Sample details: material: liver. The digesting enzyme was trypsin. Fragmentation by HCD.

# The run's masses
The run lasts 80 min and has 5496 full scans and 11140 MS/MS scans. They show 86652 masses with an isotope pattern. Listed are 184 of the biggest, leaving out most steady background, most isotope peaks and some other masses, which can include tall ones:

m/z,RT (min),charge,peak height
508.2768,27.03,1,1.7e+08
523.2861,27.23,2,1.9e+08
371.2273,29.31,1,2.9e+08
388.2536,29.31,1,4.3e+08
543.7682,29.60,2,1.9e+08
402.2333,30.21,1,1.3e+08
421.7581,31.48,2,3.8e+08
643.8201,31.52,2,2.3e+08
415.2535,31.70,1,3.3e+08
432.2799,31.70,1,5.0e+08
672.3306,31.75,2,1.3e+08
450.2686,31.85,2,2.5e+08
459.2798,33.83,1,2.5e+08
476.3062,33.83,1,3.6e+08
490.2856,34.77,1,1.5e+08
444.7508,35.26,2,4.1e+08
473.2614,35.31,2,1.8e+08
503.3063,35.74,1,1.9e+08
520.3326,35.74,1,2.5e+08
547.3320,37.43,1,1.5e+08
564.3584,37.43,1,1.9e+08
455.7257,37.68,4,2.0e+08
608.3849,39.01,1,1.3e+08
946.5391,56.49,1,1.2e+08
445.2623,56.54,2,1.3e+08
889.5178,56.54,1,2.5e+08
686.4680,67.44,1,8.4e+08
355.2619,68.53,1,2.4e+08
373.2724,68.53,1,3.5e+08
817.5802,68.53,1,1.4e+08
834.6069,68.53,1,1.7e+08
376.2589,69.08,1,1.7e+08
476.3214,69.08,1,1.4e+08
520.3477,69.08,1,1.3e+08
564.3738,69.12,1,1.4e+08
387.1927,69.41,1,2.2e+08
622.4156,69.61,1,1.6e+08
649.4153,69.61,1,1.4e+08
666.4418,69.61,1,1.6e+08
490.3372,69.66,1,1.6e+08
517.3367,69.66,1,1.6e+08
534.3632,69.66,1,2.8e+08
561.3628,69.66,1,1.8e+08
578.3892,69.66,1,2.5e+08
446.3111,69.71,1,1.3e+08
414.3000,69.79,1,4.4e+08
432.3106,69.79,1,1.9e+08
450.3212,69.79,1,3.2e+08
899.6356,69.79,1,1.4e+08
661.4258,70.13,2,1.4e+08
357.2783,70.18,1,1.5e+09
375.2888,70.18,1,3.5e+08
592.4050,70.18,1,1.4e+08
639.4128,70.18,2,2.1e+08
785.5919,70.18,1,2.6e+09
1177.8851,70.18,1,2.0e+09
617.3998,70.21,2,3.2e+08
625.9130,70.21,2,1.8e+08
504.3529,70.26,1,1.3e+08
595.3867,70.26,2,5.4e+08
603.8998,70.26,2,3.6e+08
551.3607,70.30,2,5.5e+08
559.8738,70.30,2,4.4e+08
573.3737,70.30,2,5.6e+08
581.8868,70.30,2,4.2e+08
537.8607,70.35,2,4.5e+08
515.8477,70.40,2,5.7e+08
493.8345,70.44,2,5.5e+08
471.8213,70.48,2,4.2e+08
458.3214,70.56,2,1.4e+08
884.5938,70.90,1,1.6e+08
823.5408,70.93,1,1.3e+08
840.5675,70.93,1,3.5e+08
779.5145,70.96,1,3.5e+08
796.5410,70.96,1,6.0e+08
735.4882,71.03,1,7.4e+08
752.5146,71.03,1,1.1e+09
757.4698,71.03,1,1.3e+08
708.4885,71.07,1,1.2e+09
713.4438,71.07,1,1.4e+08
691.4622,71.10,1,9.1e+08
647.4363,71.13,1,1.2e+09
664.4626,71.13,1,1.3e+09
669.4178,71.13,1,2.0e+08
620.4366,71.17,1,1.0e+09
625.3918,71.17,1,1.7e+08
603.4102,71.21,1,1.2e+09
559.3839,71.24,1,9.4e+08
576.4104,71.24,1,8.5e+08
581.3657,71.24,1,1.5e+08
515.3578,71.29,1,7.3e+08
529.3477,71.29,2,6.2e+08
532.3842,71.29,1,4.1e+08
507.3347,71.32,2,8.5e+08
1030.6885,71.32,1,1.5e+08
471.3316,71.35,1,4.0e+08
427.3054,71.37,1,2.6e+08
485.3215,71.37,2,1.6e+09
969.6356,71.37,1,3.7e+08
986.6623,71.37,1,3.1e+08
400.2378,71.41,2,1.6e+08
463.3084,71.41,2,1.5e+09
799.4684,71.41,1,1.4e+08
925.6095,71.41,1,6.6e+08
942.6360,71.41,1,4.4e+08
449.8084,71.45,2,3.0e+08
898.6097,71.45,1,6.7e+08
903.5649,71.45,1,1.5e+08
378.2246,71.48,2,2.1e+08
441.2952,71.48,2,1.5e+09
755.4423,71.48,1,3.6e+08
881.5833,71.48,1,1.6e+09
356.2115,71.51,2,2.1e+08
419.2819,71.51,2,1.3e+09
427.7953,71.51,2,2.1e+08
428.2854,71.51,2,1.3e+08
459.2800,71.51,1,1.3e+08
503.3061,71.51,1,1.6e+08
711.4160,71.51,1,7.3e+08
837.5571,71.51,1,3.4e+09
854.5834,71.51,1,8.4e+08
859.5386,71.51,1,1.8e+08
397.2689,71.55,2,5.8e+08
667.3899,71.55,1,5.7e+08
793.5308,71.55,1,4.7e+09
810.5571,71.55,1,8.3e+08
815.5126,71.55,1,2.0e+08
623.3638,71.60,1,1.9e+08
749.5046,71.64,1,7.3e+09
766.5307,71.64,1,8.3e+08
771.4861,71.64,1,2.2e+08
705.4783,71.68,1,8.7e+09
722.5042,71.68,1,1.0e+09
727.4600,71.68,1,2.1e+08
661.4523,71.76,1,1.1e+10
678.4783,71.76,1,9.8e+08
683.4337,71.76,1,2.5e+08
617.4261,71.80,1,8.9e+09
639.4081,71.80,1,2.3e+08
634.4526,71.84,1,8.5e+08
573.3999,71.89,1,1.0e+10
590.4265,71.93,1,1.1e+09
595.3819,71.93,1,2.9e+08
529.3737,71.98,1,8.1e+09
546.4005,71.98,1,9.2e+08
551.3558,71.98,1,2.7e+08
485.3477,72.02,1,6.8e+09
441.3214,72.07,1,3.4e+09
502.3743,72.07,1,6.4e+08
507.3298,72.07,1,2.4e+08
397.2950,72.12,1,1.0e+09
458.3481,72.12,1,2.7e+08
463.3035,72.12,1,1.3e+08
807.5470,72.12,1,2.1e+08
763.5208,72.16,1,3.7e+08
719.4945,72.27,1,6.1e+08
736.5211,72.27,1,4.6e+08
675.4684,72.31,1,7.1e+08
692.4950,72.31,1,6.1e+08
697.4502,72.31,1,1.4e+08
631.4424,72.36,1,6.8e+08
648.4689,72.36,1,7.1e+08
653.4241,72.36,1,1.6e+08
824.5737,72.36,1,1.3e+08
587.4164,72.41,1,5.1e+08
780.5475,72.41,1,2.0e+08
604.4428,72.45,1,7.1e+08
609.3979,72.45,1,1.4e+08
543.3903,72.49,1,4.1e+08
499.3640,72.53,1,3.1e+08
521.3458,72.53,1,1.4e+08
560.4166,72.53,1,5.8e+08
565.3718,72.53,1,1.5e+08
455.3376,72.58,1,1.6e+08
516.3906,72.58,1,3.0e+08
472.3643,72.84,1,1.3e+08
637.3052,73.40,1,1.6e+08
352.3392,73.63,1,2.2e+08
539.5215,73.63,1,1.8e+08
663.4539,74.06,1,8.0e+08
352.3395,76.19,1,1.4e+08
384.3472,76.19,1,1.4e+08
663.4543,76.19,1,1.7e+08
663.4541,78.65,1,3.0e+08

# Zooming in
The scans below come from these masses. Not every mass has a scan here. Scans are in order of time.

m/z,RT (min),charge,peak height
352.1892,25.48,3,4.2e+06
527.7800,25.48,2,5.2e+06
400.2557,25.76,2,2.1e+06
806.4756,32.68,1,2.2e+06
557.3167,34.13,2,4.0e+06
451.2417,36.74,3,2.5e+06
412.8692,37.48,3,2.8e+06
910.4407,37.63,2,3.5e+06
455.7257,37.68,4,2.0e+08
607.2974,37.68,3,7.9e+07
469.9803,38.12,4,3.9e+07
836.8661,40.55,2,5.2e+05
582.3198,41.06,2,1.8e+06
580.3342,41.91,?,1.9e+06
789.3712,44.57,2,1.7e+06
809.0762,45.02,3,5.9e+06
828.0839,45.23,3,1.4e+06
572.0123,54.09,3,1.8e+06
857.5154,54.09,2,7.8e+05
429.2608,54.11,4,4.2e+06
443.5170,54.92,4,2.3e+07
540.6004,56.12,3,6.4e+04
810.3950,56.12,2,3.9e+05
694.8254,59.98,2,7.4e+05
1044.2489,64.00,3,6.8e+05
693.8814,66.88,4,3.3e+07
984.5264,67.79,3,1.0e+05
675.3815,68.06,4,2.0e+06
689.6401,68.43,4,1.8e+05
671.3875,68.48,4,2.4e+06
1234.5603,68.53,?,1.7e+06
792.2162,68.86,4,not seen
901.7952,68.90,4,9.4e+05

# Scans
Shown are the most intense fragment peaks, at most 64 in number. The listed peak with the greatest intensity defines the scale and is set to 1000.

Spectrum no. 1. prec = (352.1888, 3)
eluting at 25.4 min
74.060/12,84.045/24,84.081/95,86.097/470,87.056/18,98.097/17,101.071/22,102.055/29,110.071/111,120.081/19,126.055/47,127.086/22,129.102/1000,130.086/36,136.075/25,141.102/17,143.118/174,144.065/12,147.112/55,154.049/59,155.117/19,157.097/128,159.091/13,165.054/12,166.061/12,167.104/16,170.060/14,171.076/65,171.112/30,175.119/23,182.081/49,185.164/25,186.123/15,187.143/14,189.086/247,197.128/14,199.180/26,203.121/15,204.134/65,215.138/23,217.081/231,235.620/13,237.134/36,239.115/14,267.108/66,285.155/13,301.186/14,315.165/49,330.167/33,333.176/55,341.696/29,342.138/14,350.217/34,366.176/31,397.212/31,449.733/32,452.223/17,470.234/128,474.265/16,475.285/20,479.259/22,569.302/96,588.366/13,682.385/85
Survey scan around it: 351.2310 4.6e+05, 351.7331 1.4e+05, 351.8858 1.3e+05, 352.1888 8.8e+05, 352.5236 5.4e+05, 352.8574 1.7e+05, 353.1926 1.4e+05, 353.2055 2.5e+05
Fragment ions: y1 +K (147.112), y1++ (74.060), y2 +G (204.134), y3 +E (333.176), y4 +H (470.234), y4++ (235.620), y5 +V (569.302), y5++ (285.155), y6 +I (682.385), y6++ (341.696), y8++ +SE (449.733), b2 +GV (157.097), y1-NH3 (130.086), y2-H2O (186.123), y3-H2O (315.165), y4-H2O (452.223), y7-H2O++ (397.212), a2 (129.102), int. SE-CO (189.086), int. SE (217.081), int. VH (237.134), int. HE-CO (239.115), int. HE (267.108), int. SEI (330.167), int. IVH (350.217), int. VHE (366.176), int. EIVH (479.259), imm. E-H2O (84.045), imm. K-NH3 (84.081), imm. L/I (86.097), imm. E (102.055), imm. H (110.071)
Plausible peptides:
1. GVSEIVHEGK (almost certain)

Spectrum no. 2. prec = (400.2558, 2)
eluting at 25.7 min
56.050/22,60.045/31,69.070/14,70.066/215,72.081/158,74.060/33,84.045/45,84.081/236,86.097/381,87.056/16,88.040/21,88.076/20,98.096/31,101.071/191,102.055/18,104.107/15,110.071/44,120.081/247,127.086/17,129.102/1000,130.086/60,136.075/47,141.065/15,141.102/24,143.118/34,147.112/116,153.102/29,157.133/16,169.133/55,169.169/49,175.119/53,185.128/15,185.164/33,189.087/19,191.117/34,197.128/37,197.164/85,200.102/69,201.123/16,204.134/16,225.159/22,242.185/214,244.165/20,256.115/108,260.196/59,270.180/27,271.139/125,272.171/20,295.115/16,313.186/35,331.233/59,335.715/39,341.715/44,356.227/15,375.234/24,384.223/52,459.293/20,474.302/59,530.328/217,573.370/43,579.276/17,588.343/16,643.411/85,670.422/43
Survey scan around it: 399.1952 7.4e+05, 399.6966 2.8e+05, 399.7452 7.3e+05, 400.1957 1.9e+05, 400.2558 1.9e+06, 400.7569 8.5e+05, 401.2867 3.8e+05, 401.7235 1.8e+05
Fragment ions: y1 +K (147.112), y2 +L (260.196), y3 +A (331.233), y4 +Q (459.293), y5 +A (530.328), y6 +I (643.411), b2 +(+57.02)-VI (270.180), y1-NH3 (130.086), a1 (129.102), a2 (242.185), int. IA-CO (157.133), int. IA (185.128), int. AQ (200.102), int. AQA (271.139), int. IAQ (313.186), int. IAQA (384.223), imm. V (72.081), imm. Q-NH3 (84.045), imm. K-NH3 (84.081), imm. L/I (86.097), imm. Q (101.071)
Plausible peptides:
1. (+57.02)-VIAQALK (highly likely)

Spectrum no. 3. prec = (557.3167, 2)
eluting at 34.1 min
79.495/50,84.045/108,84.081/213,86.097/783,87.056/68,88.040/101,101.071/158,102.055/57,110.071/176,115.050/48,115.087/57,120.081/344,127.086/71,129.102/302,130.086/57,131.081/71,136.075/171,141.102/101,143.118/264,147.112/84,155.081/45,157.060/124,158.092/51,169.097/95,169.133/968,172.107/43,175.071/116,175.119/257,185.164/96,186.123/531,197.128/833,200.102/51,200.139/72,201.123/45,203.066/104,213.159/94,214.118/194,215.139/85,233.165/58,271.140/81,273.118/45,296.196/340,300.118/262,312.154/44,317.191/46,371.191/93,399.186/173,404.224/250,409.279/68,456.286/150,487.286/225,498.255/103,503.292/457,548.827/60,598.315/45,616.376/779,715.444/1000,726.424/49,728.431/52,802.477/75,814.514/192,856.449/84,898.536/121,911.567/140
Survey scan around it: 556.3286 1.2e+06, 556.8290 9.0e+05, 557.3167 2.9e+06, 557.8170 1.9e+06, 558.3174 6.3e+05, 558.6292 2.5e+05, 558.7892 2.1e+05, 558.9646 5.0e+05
Fragment ions: y1 +R (175.119), y3 +AA (317.191), y4 +S (404.224), y5 +V (503.292), y6 +I (616.376), y7 +V (715.444), y8 +V (814.514), y9 +P (911.567), y9++ (456.286), b2 +SD (203.066), b3 +P (300.118), b4 +V (399.186), b5 +V (498.255), y1-NH3 (158.092), a2 (175.071), a4 (371.191), int. PV-CO (169.133), int. VI-CO (185.164), int. PV (197.128), int. VI (213.159), int. PVV (296.196), int. DPV (312.154), int. PVVI (409.279), imm. L/I (86.097), imm. D (88.040)
Plausible peptides:
1. SDPVVIVSAAR (almost certain)

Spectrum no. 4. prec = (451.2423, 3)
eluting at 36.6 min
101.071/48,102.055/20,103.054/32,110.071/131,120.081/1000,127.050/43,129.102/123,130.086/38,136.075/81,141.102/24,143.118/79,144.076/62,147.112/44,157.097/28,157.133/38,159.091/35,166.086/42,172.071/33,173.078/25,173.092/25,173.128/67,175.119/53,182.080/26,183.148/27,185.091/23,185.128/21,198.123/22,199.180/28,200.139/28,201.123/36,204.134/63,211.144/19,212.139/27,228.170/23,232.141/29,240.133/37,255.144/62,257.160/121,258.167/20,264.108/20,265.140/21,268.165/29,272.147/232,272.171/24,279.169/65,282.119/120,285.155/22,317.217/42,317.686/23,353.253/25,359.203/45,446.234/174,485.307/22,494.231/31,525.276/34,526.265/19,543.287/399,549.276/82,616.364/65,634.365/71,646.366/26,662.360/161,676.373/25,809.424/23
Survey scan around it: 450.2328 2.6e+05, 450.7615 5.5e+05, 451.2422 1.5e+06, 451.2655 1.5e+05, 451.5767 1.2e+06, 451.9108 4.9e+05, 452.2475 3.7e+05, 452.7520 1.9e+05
Fragment ions: y1 +R (175.119), y2 +P (272.171), y3 +S (359.203), y4 +S (446.234), y5 +P (543.287), y5++ (272.147), b3 +SGH (282.119), b6 +PLG (549.276), b7 +L (662.360), b8 +F (809.424), y2-NH3 (255.144), y5-H2O (525.276), y5-NH3 (526.265), b2-H2O (127.050), b3-H2O (264.108), a7 (634.365), int. PS-CO (157.097), int. PL-CO (183.148), int. PS (185.091), int. PL (211.144), int. PLG (268.165), imm. H (110.071), imm. F (120.081)
Plausible peptides:
1. SGHPLGLFPSSPR (almost certain)

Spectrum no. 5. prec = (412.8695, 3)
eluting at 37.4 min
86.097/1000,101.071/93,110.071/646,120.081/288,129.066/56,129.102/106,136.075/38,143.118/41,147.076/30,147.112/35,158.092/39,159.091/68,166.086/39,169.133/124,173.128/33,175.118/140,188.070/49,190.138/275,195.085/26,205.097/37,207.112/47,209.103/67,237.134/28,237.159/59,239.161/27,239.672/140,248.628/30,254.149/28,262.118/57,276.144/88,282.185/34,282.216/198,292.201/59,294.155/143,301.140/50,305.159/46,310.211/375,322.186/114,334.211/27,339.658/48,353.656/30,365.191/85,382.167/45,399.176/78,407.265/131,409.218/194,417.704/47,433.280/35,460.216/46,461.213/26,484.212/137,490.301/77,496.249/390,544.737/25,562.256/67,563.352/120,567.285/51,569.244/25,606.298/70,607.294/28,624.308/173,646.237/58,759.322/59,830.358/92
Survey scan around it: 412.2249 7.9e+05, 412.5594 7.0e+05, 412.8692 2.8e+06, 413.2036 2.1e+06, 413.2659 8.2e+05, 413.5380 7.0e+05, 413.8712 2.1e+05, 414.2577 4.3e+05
Fragment ions: y1 +W (205.097), y2 +G (262.118), y3 +H (399.176), y5 +SC(+57.02) (646.237), y6 +L (759.322), y7 +A (830.358), y8++ +H (484.212), y10++ +GV (562.256), a2 (143.118), int. GVH (294.155), int. HAL (322.186), int. GVHA (365.191), int. HALS (409.218), imm. L/I (86.097), imm. H (110.071), imm. W (159.091)
Plausible peptides:
1. LGVHALSC(+57.02)HGW (almost certain)

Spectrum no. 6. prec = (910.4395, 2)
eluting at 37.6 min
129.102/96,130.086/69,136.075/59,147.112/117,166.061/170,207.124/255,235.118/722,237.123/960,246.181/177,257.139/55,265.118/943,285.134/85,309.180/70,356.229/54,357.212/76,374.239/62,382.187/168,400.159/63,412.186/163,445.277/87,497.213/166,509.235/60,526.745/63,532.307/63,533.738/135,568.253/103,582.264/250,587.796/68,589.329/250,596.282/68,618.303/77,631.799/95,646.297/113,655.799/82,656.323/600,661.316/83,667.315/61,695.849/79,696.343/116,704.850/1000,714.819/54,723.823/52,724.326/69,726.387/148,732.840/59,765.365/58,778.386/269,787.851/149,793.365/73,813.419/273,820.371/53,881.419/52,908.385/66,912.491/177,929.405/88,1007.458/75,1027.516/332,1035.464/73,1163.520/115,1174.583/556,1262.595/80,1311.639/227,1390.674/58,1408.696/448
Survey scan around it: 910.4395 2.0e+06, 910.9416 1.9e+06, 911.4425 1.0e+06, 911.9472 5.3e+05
Fragment ions: y1 +K (147.112), y2 +V (246.181), y3 +Q (374.239), y4 +A (445.277), y5 +S (532.307), y6 +G (589.329), y7 +H (726.387), y8 +S (813.419), y9 +V (912.491), y10 +D (1027.516), y11 +F (1174.583), y11++ (587.796), y12 +H (1311.639), y12++ (656.323), y13 +P (1408.696), y13++ (704.850), y14++ +F (778.386), b2 +TY (265.118), b3 +F (412.186), b4 +P (509.235), b5 +H (646.297), b6 +F (793.365), b7 +D (908.385), b8 +V (1007.458), b13++ (723.823), b14++ +Q (787.851), y1-H2O (129.102), y1-NH3 (130.086), y3-H2O (356.229), y3-NH3 (357.212), y13-H2O (1390.674), y13-H2O++ (695.849), y13-NH3++ (696.343), b13-H2O++ (714.819), a2 (237.123), a5 (618.303), a6 (765.365), int. PH-CO (207.124), int. PH (235.118), int. HF-CO (257.139), int. HF (285.134), int. FPH (382.187), int. HFD (400.159), int. PHFD (497.213), int. PHFDV (596.282), imm. Y (136.075), b13++ M+1 (724.326)
Plausible peptides:
1. TYFPHFDVSHGSAQVK (almost certain)

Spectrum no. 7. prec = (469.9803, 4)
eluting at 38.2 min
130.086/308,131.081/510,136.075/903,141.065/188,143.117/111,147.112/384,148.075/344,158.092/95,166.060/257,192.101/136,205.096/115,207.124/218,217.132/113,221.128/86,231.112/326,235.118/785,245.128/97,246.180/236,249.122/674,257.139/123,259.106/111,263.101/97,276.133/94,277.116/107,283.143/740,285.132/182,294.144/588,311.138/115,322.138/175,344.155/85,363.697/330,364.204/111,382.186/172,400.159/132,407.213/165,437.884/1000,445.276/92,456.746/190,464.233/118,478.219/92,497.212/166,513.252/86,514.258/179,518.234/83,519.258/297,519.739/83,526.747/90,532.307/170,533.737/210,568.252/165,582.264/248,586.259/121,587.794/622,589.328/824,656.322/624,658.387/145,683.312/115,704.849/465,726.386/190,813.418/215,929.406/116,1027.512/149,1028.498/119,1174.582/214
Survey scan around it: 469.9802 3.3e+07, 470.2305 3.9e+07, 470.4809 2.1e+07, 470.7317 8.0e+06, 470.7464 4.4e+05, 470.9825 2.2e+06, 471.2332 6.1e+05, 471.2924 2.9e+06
Against scan 6, the neutral mass is about 57.03 Da heavier. Recurring here: scan 6's y6, y7, y8, y10, y11, y11++, y12++ and y13++. Moved by the same mass: that scan's b2 to 322.138.
Fragment ions: y1 +K (147.112), y2 +V (246.180), y4 +AQ (445.276), y5 +S (532.307), y6 +G (589.328), y7 +H (726.386), y7++ (363.697), y8 +S (813.418), y8++ (407.213), y9++ +V (456.746), y10 +D (1027.512), y10++ (514.258), y11 +F (1174.582), y11++ (587.794), y12++ +H (656.322), y12+++ (437.884), y13++ +P (704.849), y14+++ +F (519.258), b2 +(+57.02)-TY (322.138), y1-NH3 (130.086), a1 (131.081), a2 (294.144), int. PH-CO (207.124), int. FP-CO (217.132), int. PH (235.118), int. FP (245.128), int. HF-CO (257.139), int. FD (263.101), int. YF-CO (283.143), int. HF (285.132), int. YF (311.138), int. GSAQ (344.155), int. FPH (382.186), int. HFD (400.159), int. PHFD (497.212), int. PHFDVS (683.312), imm. Y (136.075)
Plausible peptides:
1. (+57.02)-TYFPHFDVSHGSAQVK (more likely than not)

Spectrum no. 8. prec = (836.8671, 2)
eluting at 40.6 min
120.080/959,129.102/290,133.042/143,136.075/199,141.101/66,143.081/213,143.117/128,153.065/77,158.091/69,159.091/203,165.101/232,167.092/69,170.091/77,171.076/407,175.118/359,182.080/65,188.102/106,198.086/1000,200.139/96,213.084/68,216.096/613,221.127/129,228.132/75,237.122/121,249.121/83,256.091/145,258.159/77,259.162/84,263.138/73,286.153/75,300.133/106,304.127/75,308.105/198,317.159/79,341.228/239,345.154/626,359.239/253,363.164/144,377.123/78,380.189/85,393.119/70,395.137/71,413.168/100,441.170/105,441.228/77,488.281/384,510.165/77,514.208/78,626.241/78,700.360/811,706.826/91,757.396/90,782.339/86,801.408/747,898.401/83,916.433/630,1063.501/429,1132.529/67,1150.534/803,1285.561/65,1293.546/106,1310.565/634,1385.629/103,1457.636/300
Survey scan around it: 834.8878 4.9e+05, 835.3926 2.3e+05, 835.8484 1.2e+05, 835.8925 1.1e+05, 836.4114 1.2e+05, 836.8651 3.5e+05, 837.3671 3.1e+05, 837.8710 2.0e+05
Fragment ions: y1 +R (175.118), y3 +AI (359.239), y4 +E (488.281), y6 +PD (700.360), y7 +T (801.408), y8 +D (916.433), y9 +F (1063.501), y10 +S (1150.534), y11 +C(+57.02) (1310.565), y12 +F (1457.636), b2 +(+57.02)-GT (216.096), b3 +F (363.164), y1-NH3 (158.091), y3-H2O (341.228), y10-H2O (1132.529), y11-NH3 (1293.546), b2-H2O (198.086), b3-H2O (345.154), a2 (188.102), int. PD (213.084), int. TF-CO (221.127), int. TF (249.121), int. FC(+57.02) (308.105), int. FC(+57.02)S-H2O (377.123), int. FC(+57.02)S (395.137), int. PDEA (413.168), int. C(+57.02)SFD (510.165), imm. F (120.080), imm. C(cam) (133.042)
Plausible peptides:
1. (+57.02)-GTFC(+57.02)SFDTPDEAIR (more likely than not)

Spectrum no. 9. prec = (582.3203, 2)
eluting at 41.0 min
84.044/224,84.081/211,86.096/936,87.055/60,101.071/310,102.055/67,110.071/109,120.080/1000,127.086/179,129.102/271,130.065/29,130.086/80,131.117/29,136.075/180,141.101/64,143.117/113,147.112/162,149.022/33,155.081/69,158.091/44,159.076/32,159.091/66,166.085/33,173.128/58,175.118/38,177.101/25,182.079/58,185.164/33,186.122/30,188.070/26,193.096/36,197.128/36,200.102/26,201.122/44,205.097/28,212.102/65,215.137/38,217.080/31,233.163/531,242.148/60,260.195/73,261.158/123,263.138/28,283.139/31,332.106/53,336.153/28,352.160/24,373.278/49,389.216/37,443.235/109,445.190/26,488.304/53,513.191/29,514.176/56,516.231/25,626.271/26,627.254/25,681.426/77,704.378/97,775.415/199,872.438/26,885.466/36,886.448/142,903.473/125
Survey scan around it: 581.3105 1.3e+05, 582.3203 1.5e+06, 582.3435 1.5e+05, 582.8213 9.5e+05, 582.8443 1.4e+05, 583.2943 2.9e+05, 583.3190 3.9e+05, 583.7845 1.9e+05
Fragment ions: y1 +K (147.112), y2 +L (260.195), y3 +L (373.278), y4 +D (488.304), y6 +SE (704.378), y7 +A (775.415), y8 +Q (903.473), b2 +FL (261.158), b3 +Q (389.216), y1-H2O (129.102), y1-NH3 (130.086), y8-H2O (885.466), y8-NH3 (886.448), a2 (233.163), int. AS (159.076), int. QA (200.102), int. SE (217.080), int. LQ (242.148), int. SED (332.106), int. SEDL (445.190), imm. E-H2O (84.044), imm. K-NH3 (84.081), imm. L/I (86.096), imm. Q (101.071), imm. E (102.055), imm. F (120.080)
Plausible peptides:
1. FLQASEDLLK (almost certain)

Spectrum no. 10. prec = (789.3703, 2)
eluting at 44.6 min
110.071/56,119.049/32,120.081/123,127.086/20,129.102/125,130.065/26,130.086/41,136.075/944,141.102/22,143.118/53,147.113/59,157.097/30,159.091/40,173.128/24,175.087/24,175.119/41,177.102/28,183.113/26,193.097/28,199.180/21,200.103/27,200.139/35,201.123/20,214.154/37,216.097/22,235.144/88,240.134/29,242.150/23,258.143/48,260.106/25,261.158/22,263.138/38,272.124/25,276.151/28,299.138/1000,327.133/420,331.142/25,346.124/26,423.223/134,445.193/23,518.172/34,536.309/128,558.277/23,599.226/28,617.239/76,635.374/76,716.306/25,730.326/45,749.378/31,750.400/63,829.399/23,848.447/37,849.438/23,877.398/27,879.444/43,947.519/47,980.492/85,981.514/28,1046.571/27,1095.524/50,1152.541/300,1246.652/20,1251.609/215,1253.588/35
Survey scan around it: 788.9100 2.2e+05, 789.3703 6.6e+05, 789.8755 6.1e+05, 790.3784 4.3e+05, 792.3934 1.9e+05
Fragment ions: y1 +K (147.113), y3 +FE (423.223), y4 +L (536.309), y5 +V (635.374), y6 +D (750.400), y7 +E (879.444), y8 +T (980.492), y9 +D (1095.524), y10 +G (1152.541), y11 +V (1251.609), b2 +YY (327.133), y1-H2O (129.102), y1-NH3 (130.086), y2-H2O (258.143), a2 (299.138), int. VG (157.097), int. YV-CO (235.144), int. LF (261.158), int. YV (263.138), int. VGD (272.124), int. DTE (346.124), int. TEDV (445.193), imm. F (120.081), imm. Y (136.075)
Plausible peptides:
1. YYVGDTEDVLFEK (almost certain)

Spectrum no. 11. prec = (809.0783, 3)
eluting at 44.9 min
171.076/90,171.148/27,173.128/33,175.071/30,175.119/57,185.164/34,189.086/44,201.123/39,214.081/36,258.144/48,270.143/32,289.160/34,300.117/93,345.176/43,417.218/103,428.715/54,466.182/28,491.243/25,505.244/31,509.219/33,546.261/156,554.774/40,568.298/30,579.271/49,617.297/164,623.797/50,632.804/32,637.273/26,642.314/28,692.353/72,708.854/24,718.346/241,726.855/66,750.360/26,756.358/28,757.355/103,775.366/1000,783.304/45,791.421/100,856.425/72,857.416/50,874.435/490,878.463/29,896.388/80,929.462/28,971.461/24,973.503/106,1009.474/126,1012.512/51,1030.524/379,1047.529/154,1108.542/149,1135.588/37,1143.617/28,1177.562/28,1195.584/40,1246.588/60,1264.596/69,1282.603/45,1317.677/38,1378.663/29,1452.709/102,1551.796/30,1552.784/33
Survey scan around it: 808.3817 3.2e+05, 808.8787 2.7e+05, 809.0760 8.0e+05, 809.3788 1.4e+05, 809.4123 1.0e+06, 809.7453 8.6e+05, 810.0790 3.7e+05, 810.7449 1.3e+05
Fragment ions: y1 +R (175.119), y2 +N (289.160), y3 +Q (417.218), y4 +E (546.261), y5 +A (617.297), y6 +T (718.346), y7 +G (775.366), y8 +V (874.435), y9 +V (973.503), y10 +G (1030.524), y11 +I (1143.617), y13 +SS (1317.677), b2 +ST (189.086), b7 (783.304), b8 +L (896.388), b9 +L (1009.474), b9++ (505.244), b10 +V (1108.542), b10++ (554.774), b11 +S (1195.584), b12 +S (1282.603), b14 +IG (1452.709), b14++ (726.855), y7-H2O (757.355), y8-H2O (856.425), y8-NH3 (857.416), y8-H2O++ (428.715), y10-H2O (1012.512), b2-H2O (171.076), b3-H2O (300.117), b11-H2O (1177.562), b12-H2O (1264.596), b12-H2O++ (632.804), int. SI-CO (173.128), int. SS (175.071), int. SI (201.123), int. SIG (258.144), int. SSIG (345.176), int. PC(+57.02)AH (466.182), int. PC(+57.02)AHL (579.271), int. PC(+57.02)AHLL (692.353)
Plausible peptides:
1. STEPC(+57.02)AHLLVSSIGVVGTAEQNR (almost certain)

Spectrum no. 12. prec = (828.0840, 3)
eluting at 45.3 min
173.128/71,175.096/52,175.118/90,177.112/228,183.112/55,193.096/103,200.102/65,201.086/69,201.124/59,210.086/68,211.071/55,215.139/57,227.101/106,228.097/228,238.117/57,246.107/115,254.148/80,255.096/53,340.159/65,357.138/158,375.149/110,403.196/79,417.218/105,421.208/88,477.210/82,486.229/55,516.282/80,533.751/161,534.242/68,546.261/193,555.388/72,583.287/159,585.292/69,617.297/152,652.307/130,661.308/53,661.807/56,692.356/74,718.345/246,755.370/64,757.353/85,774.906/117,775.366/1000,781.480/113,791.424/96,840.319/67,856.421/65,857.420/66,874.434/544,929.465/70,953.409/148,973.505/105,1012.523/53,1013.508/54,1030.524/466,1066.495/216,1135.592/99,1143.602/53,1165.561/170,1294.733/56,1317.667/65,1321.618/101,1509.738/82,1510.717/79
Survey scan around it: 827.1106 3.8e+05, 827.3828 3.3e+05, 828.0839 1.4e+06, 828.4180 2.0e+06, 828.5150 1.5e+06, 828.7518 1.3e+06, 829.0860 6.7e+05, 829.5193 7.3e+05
Relative to scan 11, the neutral mass is about 57.02 Da heavier. The peaks in common include that scan's y5, y6, y7, y8, y9, y10, y11 and y13. Moved by the same mass, divided by the ion's charge: scan 11's b2 to 246.107, b7 to 840.319, b8 to 953.409, b9 to 1066.495, b9++ to 533.751.
Fragment ions: y1 +R (175.118), y3 +QN (417.218), y4 +E (546.261), y5 +A (617.297), y6 +T (718.345), y7 +G (775.366), y8 +V (874.434), y9 +V (973.505), y10 +G (1030.524), y11 +I (1143.602), y13 +SS (1317.667), b2 +(+57.02)-ST (246.107), b3 +E (375.149), b7 (840.319), b8 +L (953.409), b8++ (477.210), b9 +L (1066.495), b9++ (533.751), b10 +V (1165.561), b10++ (583.287), b14 (1509.738), b14++ (755.370), y7-H2O (757.353), y8-H2O (856.421), b2-H2O (228.097), b3-H2O (357.138), b12-H2O (1321.618), b12-H2O++ (661.308), int. SI-CO (173.128), int. SI-H2O (183.112), int. AE (201.086), int. SI (201.124), int. EP (227.101), int. PC(+57.02)AHLL (692.356), b12-H2O++ M+1 (661.807), y8-H2O M+1 (857.420)
Plausible peptides:
1. (+57.02)-STEPC(+57.02)AHLLVSSIGVVGTAEQNR (more likely than not)

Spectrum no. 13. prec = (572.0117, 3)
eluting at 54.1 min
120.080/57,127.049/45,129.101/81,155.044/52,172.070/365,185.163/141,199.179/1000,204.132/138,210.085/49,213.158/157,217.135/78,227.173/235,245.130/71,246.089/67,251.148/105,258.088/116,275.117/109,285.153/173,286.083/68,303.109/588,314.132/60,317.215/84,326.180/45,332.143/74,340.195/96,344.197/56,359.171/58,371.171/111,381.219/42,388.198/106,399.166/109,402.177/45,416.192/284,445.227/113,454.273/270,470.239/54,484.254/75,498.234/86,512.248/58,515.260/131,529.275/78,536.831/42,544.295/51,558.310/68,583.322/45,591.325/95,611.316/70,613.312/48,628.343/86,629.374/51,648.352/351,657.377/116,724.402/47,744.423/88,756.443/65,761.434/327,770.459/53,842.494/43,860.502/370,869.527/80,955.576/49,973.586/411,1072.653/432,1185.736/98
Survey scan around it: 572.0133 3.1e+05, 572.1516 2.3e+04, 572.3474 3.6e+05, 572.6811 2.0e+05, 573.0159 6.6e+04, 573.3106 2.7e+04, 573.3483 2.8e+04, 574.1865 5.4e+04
Fragment ions: y2 +GK (204.132), y3 +L (317.215), y4 +H (454.273), y5 +H (591.325), y6 +G (648.352), y7 +L (761.434), y7++ (381.219), y8 +V (860.502), y9 +I (973.586), y10 +V (1072.653), y10++ (536.831), y11 +I (1185.736), y14++ +GNM (744.423), b2 +LL (227.173), b5 +GNM (529.275), y1-H2O (129.101), b5-NH3 (512.248), b7-NH3 (724.402), a2 (199.179), int. GN (172.070), int. IV-CO (185.163), int. IV (213.158), int. MI-CO (217.135), int. MI (245.130), int. NM (246.089), int. HL (251.148), int. LGN (285.153), int. GNM (303.109), int. GHH (332.143), int. MIV (344.197), int. NMI (359.171), int. LGNM (416.192), int. LGHH (445.227)
Plausible peptides:
1. LLGNMIVIVLGHHLGK (almost certain)

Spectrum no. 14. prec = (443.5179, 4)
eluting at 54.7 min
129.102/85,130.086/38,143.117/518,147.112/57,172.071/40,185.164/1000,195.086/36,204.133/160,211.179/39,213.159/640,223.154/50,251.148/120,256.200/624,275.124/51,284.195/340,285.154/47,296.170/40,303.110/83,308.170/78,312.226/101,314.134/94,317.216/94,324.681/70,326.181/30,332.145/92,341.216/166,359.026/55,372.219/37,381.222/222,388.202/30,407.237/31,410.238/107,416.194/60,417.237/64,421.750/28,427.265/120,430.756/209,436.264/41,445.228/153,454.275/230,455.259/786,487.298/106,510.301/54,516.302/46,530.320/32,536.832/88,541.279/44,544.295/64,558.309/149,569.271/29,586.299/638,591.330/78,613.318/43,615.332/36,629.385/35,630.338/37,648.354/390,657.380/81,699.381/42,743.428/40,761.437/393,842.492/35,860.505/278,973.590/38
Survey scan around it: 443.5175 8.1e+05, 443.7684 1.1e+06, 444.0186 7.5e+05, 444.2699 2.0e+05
Compared with scan 13, the neutral mass is about 57.03 Da heavier. The peaks in common include that scan's y4, y5, y6, y7, y7++, y8, y9 and y10++. Moved by the same mass: scan 13's b2 to 284.195, b5 to 586.299.
Fragment ions: y1 +K (147.112), y2 +G (204.133), y3 +L (317.216), y4 +H (454.275), y5 +H (591.330), y5++ (296.170), y6 +G (648.354), y6++ (324.681), y7 +L (761.437), y7++ (381.222), y8 +V (860.505), y8++ (430.756), y9 +I (973.590), y9++ (487.298), y10++ +V (536.832), b2 +(+57.02)-LL (284.195), b3 +G (341.216), b4 +N (455.259), b5 +M (586.299), b6 +I (699.381), y1-H2O (129.102), y1-NH3 (130.086), y4-H2O (436.264), b5-NH3 (569.271), a1 (143.117), a2 (256.200), a4 (427.265), int. GN (172.071), int. IV-CO (185.164), int. GH (195.086), int. IV (213.159), int. HL-CO (223.154), int. HL (251.148), int. HH (275.124), int. LGN (285.154), int. GNM (303.110), int. LGH (308.170), int. VIV (312.226), int. GHH (332.145), int. VLGH (407.237), int. LGNM (416.194), int. LGHH (445.228)
Plausible peptides:
1. (+57.02)-LLGNMIVIVLGHHLGK (more likely than not)

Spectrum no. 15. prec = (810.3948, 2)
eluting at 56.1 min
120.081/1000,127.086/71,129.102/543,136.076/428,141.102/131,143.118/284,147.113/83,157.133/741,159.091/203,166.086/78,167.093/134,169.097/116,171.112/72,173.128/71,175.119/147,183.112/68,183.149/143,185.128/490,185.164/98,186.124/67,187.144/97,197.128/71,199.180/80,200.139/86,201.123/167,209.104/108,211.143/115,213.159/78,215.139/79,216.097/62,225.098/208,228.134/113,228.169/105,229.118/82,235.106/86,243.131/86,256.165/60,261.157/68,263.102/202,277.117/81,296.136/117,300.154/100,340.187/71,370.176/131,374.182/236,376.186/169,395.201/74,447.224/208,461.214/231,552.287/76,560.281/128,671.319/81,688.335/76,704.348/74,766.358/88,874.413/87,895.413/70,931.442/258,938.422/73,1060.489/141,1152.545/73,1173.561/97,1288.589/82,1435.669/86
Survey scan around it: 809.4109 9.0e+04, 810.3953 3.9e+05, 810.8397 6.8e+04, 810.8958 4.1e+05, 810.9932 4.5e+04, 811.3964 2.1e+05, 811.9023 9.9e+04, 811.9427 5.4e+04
Fragment ions: y1 +F (166.086), y3 +HA (374.182), y4 +S (461.214), y5 +V (560.281), y6 +Q (688.335), y7 +W (874.413), y8 +G (931.442), y10 +LE (1173.561), y11 +D (1288.589), y12 +F (1435.669), b2 +AI (185.128), b4 +FD (447.224), b9 (1060.489), y6-NH3 (671.319), y13-NH3++ (766.358), a2 (157.133), int. QV-CO (200.139), int. DL-CO (201.123), int. HA (209.104), int. LE-CO (215.139), int. SH (225.098), int. QV (228.134), int. DL (229.118), int. FD-CO (235.106), int. LE (243.131), int. FD (263.102), int. SHA (296.136), int. LEG (300.154), int. IFD (376.186), int. VSHA (395.201), imm. F (120.081), imm. W (159.091)
Plausible peptides:
1. AIFDLEGWQVSHAF (almost certain)

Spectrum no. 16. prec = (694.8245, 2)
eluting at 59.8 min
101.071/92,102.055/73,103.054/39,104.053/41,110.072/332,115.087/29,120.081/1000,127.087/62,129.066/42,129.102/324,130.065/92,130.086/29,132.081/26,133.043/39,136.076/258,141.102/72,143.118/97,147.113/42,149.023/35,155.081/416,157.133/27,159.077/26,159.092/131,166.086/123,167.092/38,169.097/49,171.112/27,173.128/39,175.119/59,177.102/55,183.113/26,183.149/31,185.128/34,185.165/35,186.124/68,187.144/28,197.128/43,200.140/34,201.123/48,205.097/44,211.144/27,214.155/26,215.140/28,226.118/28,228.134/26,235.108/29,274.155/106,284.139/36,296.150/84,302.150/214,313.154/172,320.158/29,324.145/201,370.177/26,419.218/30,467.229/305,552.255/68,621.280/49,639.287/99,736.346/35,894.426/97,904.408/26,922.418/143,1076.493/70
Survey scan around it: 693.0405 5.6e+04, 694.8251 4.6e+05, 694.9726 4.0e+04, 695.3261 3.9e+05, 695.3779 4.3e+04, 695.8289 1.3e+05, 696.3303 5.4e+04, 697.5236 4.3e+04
Fragment ions: y1 +F (166.086), y2 +F (313.154), y3 +G (370.177), y4 +P (467.229), b2 +HW (324.145), b4 +LD (552.255), b5 +S (639.287), b6 +P (736.346), b7 +W (922.418), b9 +PG (1076.493), b3-H2O (419.218), b5-H2O (621.280), b7-H2O (904.408), a2 (296.150), a7 (894.426), int. PG-CO (127.087), int. PG (155.081), int. GF-CO (177.102), int. GF (205.097), int. PW (284.139), int. PGF (302.150), imm. H (110.072), imm. F (120.081), imm. W (159.092)
Plausible peptides:
1. HWLDSPWPGFF (almost certain)

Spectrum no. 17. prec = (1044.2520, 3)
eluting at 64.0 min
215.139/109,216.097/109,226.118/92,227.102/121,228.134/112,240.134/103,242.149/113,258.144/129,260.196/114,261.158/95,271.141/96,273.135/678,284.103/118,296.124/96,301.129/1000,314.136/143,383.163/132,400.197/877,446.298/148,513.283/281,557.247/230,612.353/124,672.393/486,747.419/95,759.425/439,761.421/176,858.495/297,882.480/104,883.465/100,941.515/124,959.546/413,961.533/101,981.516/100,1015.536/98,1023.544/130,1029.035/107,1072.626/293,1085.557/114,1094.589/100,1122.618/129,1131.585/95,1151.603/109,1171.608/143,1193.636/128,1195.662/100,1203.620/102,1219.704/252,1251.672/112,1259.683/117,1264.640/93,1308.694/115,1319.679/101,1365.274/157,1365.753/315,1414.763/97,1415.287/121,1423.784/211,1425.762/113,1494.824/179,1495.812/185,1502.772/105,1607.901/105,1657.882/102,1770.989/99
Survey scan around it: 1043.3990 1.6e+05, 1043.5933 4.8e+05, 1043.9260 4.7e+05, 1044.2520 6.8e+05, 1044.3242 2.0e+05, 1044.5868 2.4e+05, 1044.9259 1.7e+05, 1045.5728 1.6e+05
Fragment ions: y2 +LK (260.196), y4 +SV (446.298), y6 +PE (672.393), y7 +S (759.425), y8 +V (858.495), y9 +T (959.546), y10 +L (1072.626), y11 +F (1219.704), y13 +GF (1423.784), y14 +A (1494.824), y15 +I (1607.901), y16 +Y (1770.989), y24++ (1365.274), b2 +NW (301.129), b3 +V (400.197), b4 +L (513.283), b5 +V (612.353), b12++ (761.421), b17++ (1029.035), y4-NH3++ (215.139), y9-H2O (941.515), b2-NH3 (284.103), a2 (273.135), int. PE (227.102), int. EK-H2O (240.134), int. IAG (242.149), int. EK (258.144), int. FL (261.158), int. SPE-H2O (296.124), int. SPE (314.136)
Plausible peptides:
1. NWVLVEKARVYYIAGFFLTVSPESVLK picked at isotope +2 (almost certain)

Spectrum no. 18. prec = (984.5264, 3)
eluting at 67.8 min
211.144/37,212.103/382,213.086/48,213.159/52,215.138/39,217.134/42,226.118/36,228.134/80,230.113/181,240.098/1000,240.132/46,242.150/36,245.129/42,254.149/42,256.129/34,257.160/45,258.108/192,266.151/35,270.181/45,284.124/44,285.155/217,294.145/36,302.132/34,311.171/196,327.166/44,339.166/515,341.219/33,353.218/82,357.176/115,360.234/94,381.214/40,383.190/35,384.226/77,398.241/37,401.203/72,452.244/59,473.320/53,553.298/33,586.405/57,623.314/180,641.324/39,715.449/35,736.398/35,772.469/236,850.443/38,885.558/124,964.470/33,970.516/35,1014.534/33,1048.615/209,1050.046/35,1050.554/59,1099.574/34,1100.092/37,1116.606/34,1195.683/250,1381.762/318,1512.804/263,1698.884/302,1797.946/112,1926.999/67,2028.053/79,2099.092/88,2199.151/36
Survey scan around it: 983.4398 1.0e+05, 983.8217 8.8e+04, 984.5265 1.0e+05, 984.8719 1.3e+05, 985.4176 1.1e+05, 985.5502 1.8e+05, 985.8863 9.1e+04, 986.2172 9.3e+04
Fragment ions: y3 +GKR (360.234), y4 +I (473.320), y5 +I (586.405), y6 +E (715.449), y7 +G (772.469), y8 +I (885.558), y9 +Y (1048.615), y10 +F (1195.683), y11 +W (1381.762), y12 +M (1512.804), y13 +W (1698.884), y14 +V (1797.946), y15 +E (1926.999), y16 +T (2028.053), y16++ (1014.534), y17 +A (2099.092), y17++ (1050.046), y18++ +V (1099.574), b2 +(+57.02)-EA (258.108), b3 +V (357.176), b6 +LNG (641.324), b2-H2O (240.098), b3-H2O (339.166), b4-H2O (452.244), b6-H2O (623.314), b7-H2O (736.398), a2 (230.113), int. VL (213.159), int. LN (228.134), int. GLV (270.181), int. LNG (285.155), int. GLVA (341.219), int. VLNG (384.226), int. AVLN (398.241), int. VATE (401.203), y17++ M+1 (1050.554)
Plausible peptides:
1. (+57.02)-EAVLNGLVATEVWMWFYIGEIIGKR (less likely)
2. E(+57.02)AVLNGLVATEVWMWFYIGEIIGKR (less likely)
Positional isomers that this scan does not fully resolve.

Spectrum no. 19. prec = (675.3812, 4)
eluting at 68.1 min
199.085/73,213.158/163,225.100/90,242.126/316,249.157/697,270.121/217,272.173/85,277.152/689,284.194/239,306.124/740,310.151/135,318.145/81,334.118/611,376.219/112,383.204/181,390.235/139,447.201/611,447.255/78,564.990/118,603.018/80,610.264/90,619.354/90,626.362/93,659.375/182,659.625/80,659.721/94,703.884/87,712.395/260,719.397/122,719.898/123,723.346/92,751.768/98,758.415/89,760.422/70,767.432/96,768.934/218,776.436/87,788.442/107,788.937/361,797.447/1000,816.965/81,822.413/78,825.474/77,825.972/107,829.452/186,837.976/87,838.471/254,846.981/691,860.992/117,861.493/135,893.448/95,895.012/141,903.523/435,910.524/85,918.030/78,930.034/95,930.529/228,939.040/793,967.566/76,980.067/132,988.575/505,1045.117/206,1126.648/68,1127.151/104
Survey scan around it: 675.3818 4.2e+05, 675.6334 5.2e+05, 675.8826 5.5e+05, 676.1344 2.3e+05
Fragment ions: y9++ (619.354), y10++ +W (712.395), y11++ +L (768.934), y12++ +G (797.447), y13++ +V (846.981), y13+++ (564.990), y14++ +L (903.523), y15++ +A (939.040), y15+++ (626.362), y16++ +V (988.575), y17++ +L (1045.117), y18++ +Y (1126.648), b2 +M(+15.99)W (334.118), b3 +L (447.201), b4 +Y (610.264), b5 +L (723.346), b6 +V (822.413), b7 +A (893.448), y10-NH3++ (703.884), y11-NH3++ (760.422), y12-H2O++ (788.442), y12-NH3++ (788.937), y13-H2O++ (837.976), y13-NH3++ (838.471), y14-NH3++ (895.012), y15-H2O++ (930.034), y15-NH3++ (930.529), y16-NH3++ (980.067), b2-CH4SO (270.121), b3-CH4SO (383.204), b6-CH4SO (758.415), b7-CH4SO (829.452), a2 (306.124), parent-CH4SO++++ (659.375), int. LV (213.158), int. LY-CO (249.157), int. LY (277.152), int. LVA (284.194), int. YLV (376.219), int. LYL (390.235), int. YLVA (447.255), parent-CH4SO++++ M+1 (659.625), y18++ M+1 (1127.151)
Plausible peptides:
1. M(+15.99)WLYLVALVGLWTLLRFFRER (highly likely)
2. MW(+15.99)LYLVALVGLWTLLRFFRER (less likely)
Positional isomers that this scan does not fully resolve.

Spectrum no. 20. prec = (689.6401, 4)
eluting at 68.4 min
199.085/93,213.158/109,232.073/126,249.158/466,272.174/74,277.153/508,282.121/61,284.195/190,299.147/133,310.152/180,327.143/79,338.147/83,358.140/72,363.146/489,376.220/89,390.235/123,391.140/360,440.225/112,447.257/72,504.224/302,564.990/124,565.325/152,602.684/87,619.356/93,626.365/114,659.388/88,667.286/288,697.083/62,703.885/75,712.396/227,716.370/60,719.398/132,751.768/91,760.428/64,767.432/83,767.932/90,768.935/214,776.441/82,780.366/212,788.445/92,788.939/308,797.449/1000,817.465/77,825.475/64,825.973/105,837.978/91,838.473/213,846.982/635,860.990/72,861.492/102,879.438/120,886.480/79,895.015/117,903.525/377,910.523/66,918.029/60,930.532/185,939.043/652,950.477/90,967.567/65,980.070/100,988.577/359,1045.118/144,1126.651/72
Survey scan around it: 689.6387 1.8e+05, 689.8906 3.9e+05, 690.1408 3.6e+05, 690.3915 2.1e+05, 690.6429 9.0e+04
Compared with scan 19, the neutral mass is about 57.04 Da heavier. Shared peaks include scan 19's y13++, y13+++, y14++, y15++, y15+++, y16++, y17++ and y18++. Moved by the same mass: that scan's b4 to 667.286, b5 to 780.366, b6 to 879.438, b7 to 950.477.
Fragment ions: y9++ (619.356), y10++ +W (712.396), y11++ +L (768.935), y12++ +G (797.449), y13++ +V (846.982), y13+++ (564.990), y14++ +L (903.525), y14+++ (602.684), y15++ +A (939.043), y15+++ (626.365), y16++ +V (988.577), y16+++ (659.388), y17++ +L (1045.118), y17+++ (697.083), y18++ +Y (1126.651), b2 +(+57.02)-M(+15.99)W (391.140), b3 +L (504.224), b4 +Y (667.286), b5 +L (780.366), b6 +V (879.438), b7 +A (950.477), y10-NH3++ (703.885), y11-NH3++ (760.428), y12-H2O++ (788.445), y12-NH3++ (788.939), y13-H2O++ (837.978), y13-NH3++ (838.473), y14-NH3++ (895.015), y15-NH3++ (930.532), y16-NH3++ (980.070), b2-CH4SO (327.143), b3-CH4SO (440.225), b5-CH4SO (716.370), b7-CH4SO (886.480), a2 (363.146), int. LV (213.158), int. LY-CO (249.158), int. LY (277.153), int. LVA (284.195), int. YLV (376.220), int. LYL (390.235), int. YLVA (447.257), y13+++ M+1 (565.325)
Plausible peptides:
1. (+57.02)-M(+15.99)WLYLVALVGLWTLLRFFRER (about even)

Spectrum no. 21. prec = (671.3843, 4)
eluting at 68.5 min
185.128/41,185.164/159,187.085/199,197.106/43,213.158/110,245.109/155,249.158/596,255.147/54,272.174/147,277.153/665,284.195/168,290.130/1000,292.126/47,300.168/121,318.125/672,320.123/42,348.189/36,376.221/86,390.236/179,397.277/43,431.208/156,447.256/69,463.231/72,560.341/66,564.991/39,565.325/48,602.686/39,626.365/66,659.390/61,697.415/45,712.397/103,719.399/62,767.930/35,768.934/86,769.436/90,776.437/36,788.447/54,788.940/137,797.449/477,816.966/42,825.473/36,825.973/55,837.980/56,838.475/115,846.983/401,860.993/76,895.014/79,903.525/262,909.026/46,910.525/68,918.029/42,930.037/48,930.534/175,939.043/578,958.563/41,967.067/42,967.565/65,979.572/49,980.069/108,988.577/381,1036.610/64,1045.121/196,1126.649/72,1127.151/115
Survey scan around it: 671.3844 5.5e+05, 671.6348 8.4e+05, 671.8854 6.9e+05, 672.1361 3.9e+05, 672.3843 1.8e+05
Compared with scan 19, this peptide measures about 15.99 Da lighter. Shared peaks include that scan's y13++, y13+++, y14++, y15++, y15+++, y16++, y17++ and y18++. Moved by the same mass: scan 19's b2 to 318.125, b3 to 431.208.
Fragment ions: y10++ (712.397), y11++ +L (768.934), y12++ +G (797.449), y13++ +V (846.983), y13+++ (564.991), y14++ +L (903.525), y14+++ (602.686), y15++ +A (939.043), y15+++ (626.365), y16++ +V (988.577), y16+++ (659.390), y17++ +L (1045.121), y18++ +Y (1126.649), b2 +MW (318.125), b3 +L (431.208), y12-H2O++ (788.447), y12-NH3++ (788.940), y13-H2O++ (837.980), y13-NH3++ (838.475), y14-NH3++ (895.014), y15-H2O++ (930.037), y15-NH3++ (930.534), y16-H2O++ (979.572), y16-NH3++ (980.069), y17-NH3++ (1036.610), a2 (290.130), int. AL (185.128), int. LV-CO (185.164), int. LV (213.158), int. LY-CO (249.158), int. WL-CO (272.174), int. LY (277.153), int. LVA (284.195), int. WL (300.168), int. YLV (376.221), int. LYL (390.236), int. LVAL (397.277), int. YLVA (447.256), int. WLY (463.231), y13+++ M+1 (565.325), y11++ M+1 (769.436), y18++ M+1 (1127.151)
Plausible peptides:
1. MWLYLVALVGLWTLLRFFRER (almost certain)

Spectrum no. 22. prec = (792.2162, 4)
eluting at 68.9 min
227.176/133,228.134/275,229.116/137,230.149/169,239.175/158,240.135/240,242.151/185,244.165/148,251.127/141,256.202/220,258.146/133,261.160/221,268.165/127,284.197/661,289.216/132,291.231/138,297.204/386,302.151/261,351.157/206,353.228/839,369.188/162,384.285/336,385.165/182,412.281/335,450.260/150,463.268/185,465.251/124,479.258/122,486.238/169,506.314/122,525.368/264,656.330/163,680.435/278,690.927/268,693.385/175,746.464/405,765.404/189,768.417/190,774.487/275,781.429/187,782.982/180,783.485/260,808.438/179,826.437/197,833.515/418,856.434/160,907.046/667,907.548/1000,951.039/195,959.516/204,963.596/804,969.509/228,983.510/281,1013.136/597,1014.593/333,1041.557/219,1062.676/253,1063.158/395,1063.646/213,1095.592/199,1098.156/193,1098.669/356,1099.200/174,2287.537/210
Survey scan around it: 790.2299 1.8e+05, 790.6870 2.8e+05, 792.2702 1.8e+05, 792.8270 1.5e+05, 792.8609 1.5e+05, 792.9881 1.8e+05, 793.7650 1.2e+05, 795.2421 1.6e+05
Fragment ions: y5 (680.435), y11++ (690.927), y13++ +AI (782.982), y14++ +T (833.515), y15++ +F (907.046), y16++ +I (963.596), y17++ +V (1013.136), y18++ +V (1062.676), y19++ +A (1098.156), b3 +GLL (284.197), b9 (969.509), y13-NH3++ (774.487), b8-H2O (765.404), a3 (256.202), int. DLVH (465.251), int. DLWA (486.238), y13++ M+1 (783.485), y15++ M+1 (907.548)
Plausible peptides:
1. GLLVGDDLWAVVIFTAIFLLLVDLVHRR picked at isotope +2 (highly likely)

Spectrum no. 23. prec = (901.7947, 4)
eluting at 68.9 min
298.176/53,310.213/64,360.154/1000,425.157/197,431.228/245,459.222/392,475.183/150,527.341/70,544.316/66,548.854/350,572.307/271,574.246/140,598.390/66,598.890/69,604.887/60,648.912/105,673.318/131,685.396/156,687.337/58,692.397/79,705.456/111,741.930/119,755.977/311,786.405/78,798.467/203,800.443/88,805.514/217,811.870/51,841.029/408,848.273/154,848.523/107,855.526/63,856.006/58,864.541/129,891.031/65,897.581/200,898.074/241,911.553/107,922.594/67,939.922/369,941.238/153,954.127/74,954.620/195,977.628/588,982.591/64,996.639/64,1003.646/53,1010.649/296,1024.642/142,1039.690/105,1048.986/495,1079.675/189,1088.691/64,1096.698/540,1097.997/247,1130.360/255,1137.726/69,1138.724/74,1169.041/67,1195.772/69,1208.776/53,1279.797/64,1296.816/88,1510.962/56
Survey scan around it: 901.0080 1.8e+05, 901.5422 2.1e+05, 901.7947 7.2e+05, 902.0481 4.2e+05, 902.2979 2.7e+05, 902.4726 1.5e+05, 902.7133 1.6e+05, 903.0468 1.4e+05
Fragment ions: y4 (527.341), y9 (1096.698), y9++ (548.854), y10 +V (1195.772), y10++ (598.390), y11 +T (1296.816), y11++ (648.912), y12++ +L (705.456), y13 +T (1510.962), y13++ (755.977), y14++ +V (805.514), y15++ +A (841.029), y16++ +I (897.581), y17++ +L (954.127), y18++ +V (1003.646), y20++ +VA (1088.691), y23+++ +C(+57.02)VR (864.541), y25+++ +IL (939.922), y26+++ +L (977.628), y27+++ +V (1010.649), y28+++ +D (1048.986), y29+++ +F (1097.997), y30+++ +P (1130.360), b4 (459.222), b5 +D (574.246), b6 +V (673.318), b7 +L (786.405), y9-NH3 (1079.675), y11-NH3 (1279.797), a4 (431.228), int. TVP (298.176), int. VPI (310.213), int. DPF (360.154), int. DPFD (475.183), int. PFDVL (572.307), int. PFDVLI (685.396), y10++ M+1 (598.890), y17++ M+1 (954.620)
Plausible peptides:
1. VDPFDVLILC(+57.02)VRVAVLIAVTLTVPIVLFPVRR picked at isotope +1 (almost certain)

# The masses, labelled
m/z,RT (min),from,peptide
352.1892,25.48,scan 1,GVSEIVHEGK
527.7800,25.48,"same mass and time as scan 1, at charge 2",GVSEIVHEGK
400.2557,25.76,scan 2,(+57.02)-VIAQALK
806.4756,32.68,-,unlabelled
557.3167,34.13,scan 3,SDPVVIVSAAR
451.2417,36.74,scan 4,SGHPLGLFPSSPR
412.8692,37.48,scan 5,LGVHALSC(+57.02)HGW
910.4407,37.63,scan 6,TYFPHFDVSHGSAQVK
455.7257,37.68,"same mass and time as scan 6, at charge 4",TYFPHFDVSHGSAQVK
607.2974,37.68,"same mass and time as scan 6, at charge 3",TYFPHFDVSHGSAQVK
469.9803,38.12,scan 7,(+57.02)-TYFPHFDVSHGSAQVK (uncertain)
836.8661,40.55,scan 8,(+57.02)-GTFC(+57.02)SFDTPDEAIR (uncertain)
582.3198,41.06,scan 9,FLQASEDLLK
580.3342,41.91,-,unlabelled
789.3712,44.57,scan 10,YYVGDTEDVLFEK
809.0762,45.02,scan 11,STEPC(+57.02)AHLLVSSIGVVGTAEQNR
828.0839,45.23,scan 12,(+57.02)-STEPC(+57.02)AHLLVSSIGVVGTAEQNR (uncertain)
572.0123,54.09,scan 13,LLGNMIVIVLGHHLGK
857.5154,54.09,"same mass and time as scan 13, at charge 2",LLGNMIVIVLGHHLGK
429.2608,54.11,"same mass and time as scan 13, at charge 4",LLGNMIVIVLGHHLGK
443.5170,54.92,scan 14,(+57.02)-LLGNMIVIVLGHHLGK (uncertain)
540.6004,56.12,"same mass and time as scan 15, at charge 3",AIFDLEGWQVSHAF
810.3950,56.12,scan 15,AIFDLEGWQVSHAF
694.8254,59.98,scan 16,HWLDSPWPGFF
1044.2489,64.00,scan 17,NWVLVEKARVYYIAGFFLTVSPESVLK picked at isotope +2
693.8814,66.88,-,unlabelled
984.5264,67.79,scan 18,(+57.02)-EAVLNGLVATEVWMWFYIGEIIGKR (only a guess)
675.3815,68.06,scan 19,M(+15.99)WLYLVALVGLWTLLRFFRER (site uncertain)
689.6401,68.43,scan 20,(+57.02)-M(+15.99)WLYLVALVGLWTLLRFFRER (uncertain)
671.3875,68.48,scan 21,MWLYLVALVGLWTLLRFFRER
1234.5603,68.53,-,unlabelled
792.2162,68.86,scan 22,GLLVGDDLWAVVIFTAIFLLLVDLVHRR picked at isotope +2
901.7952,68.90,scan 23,VDPFDVLILC(+57.02)VRVAVLIAVTLTVPIVLFPVRR picked at isotope +1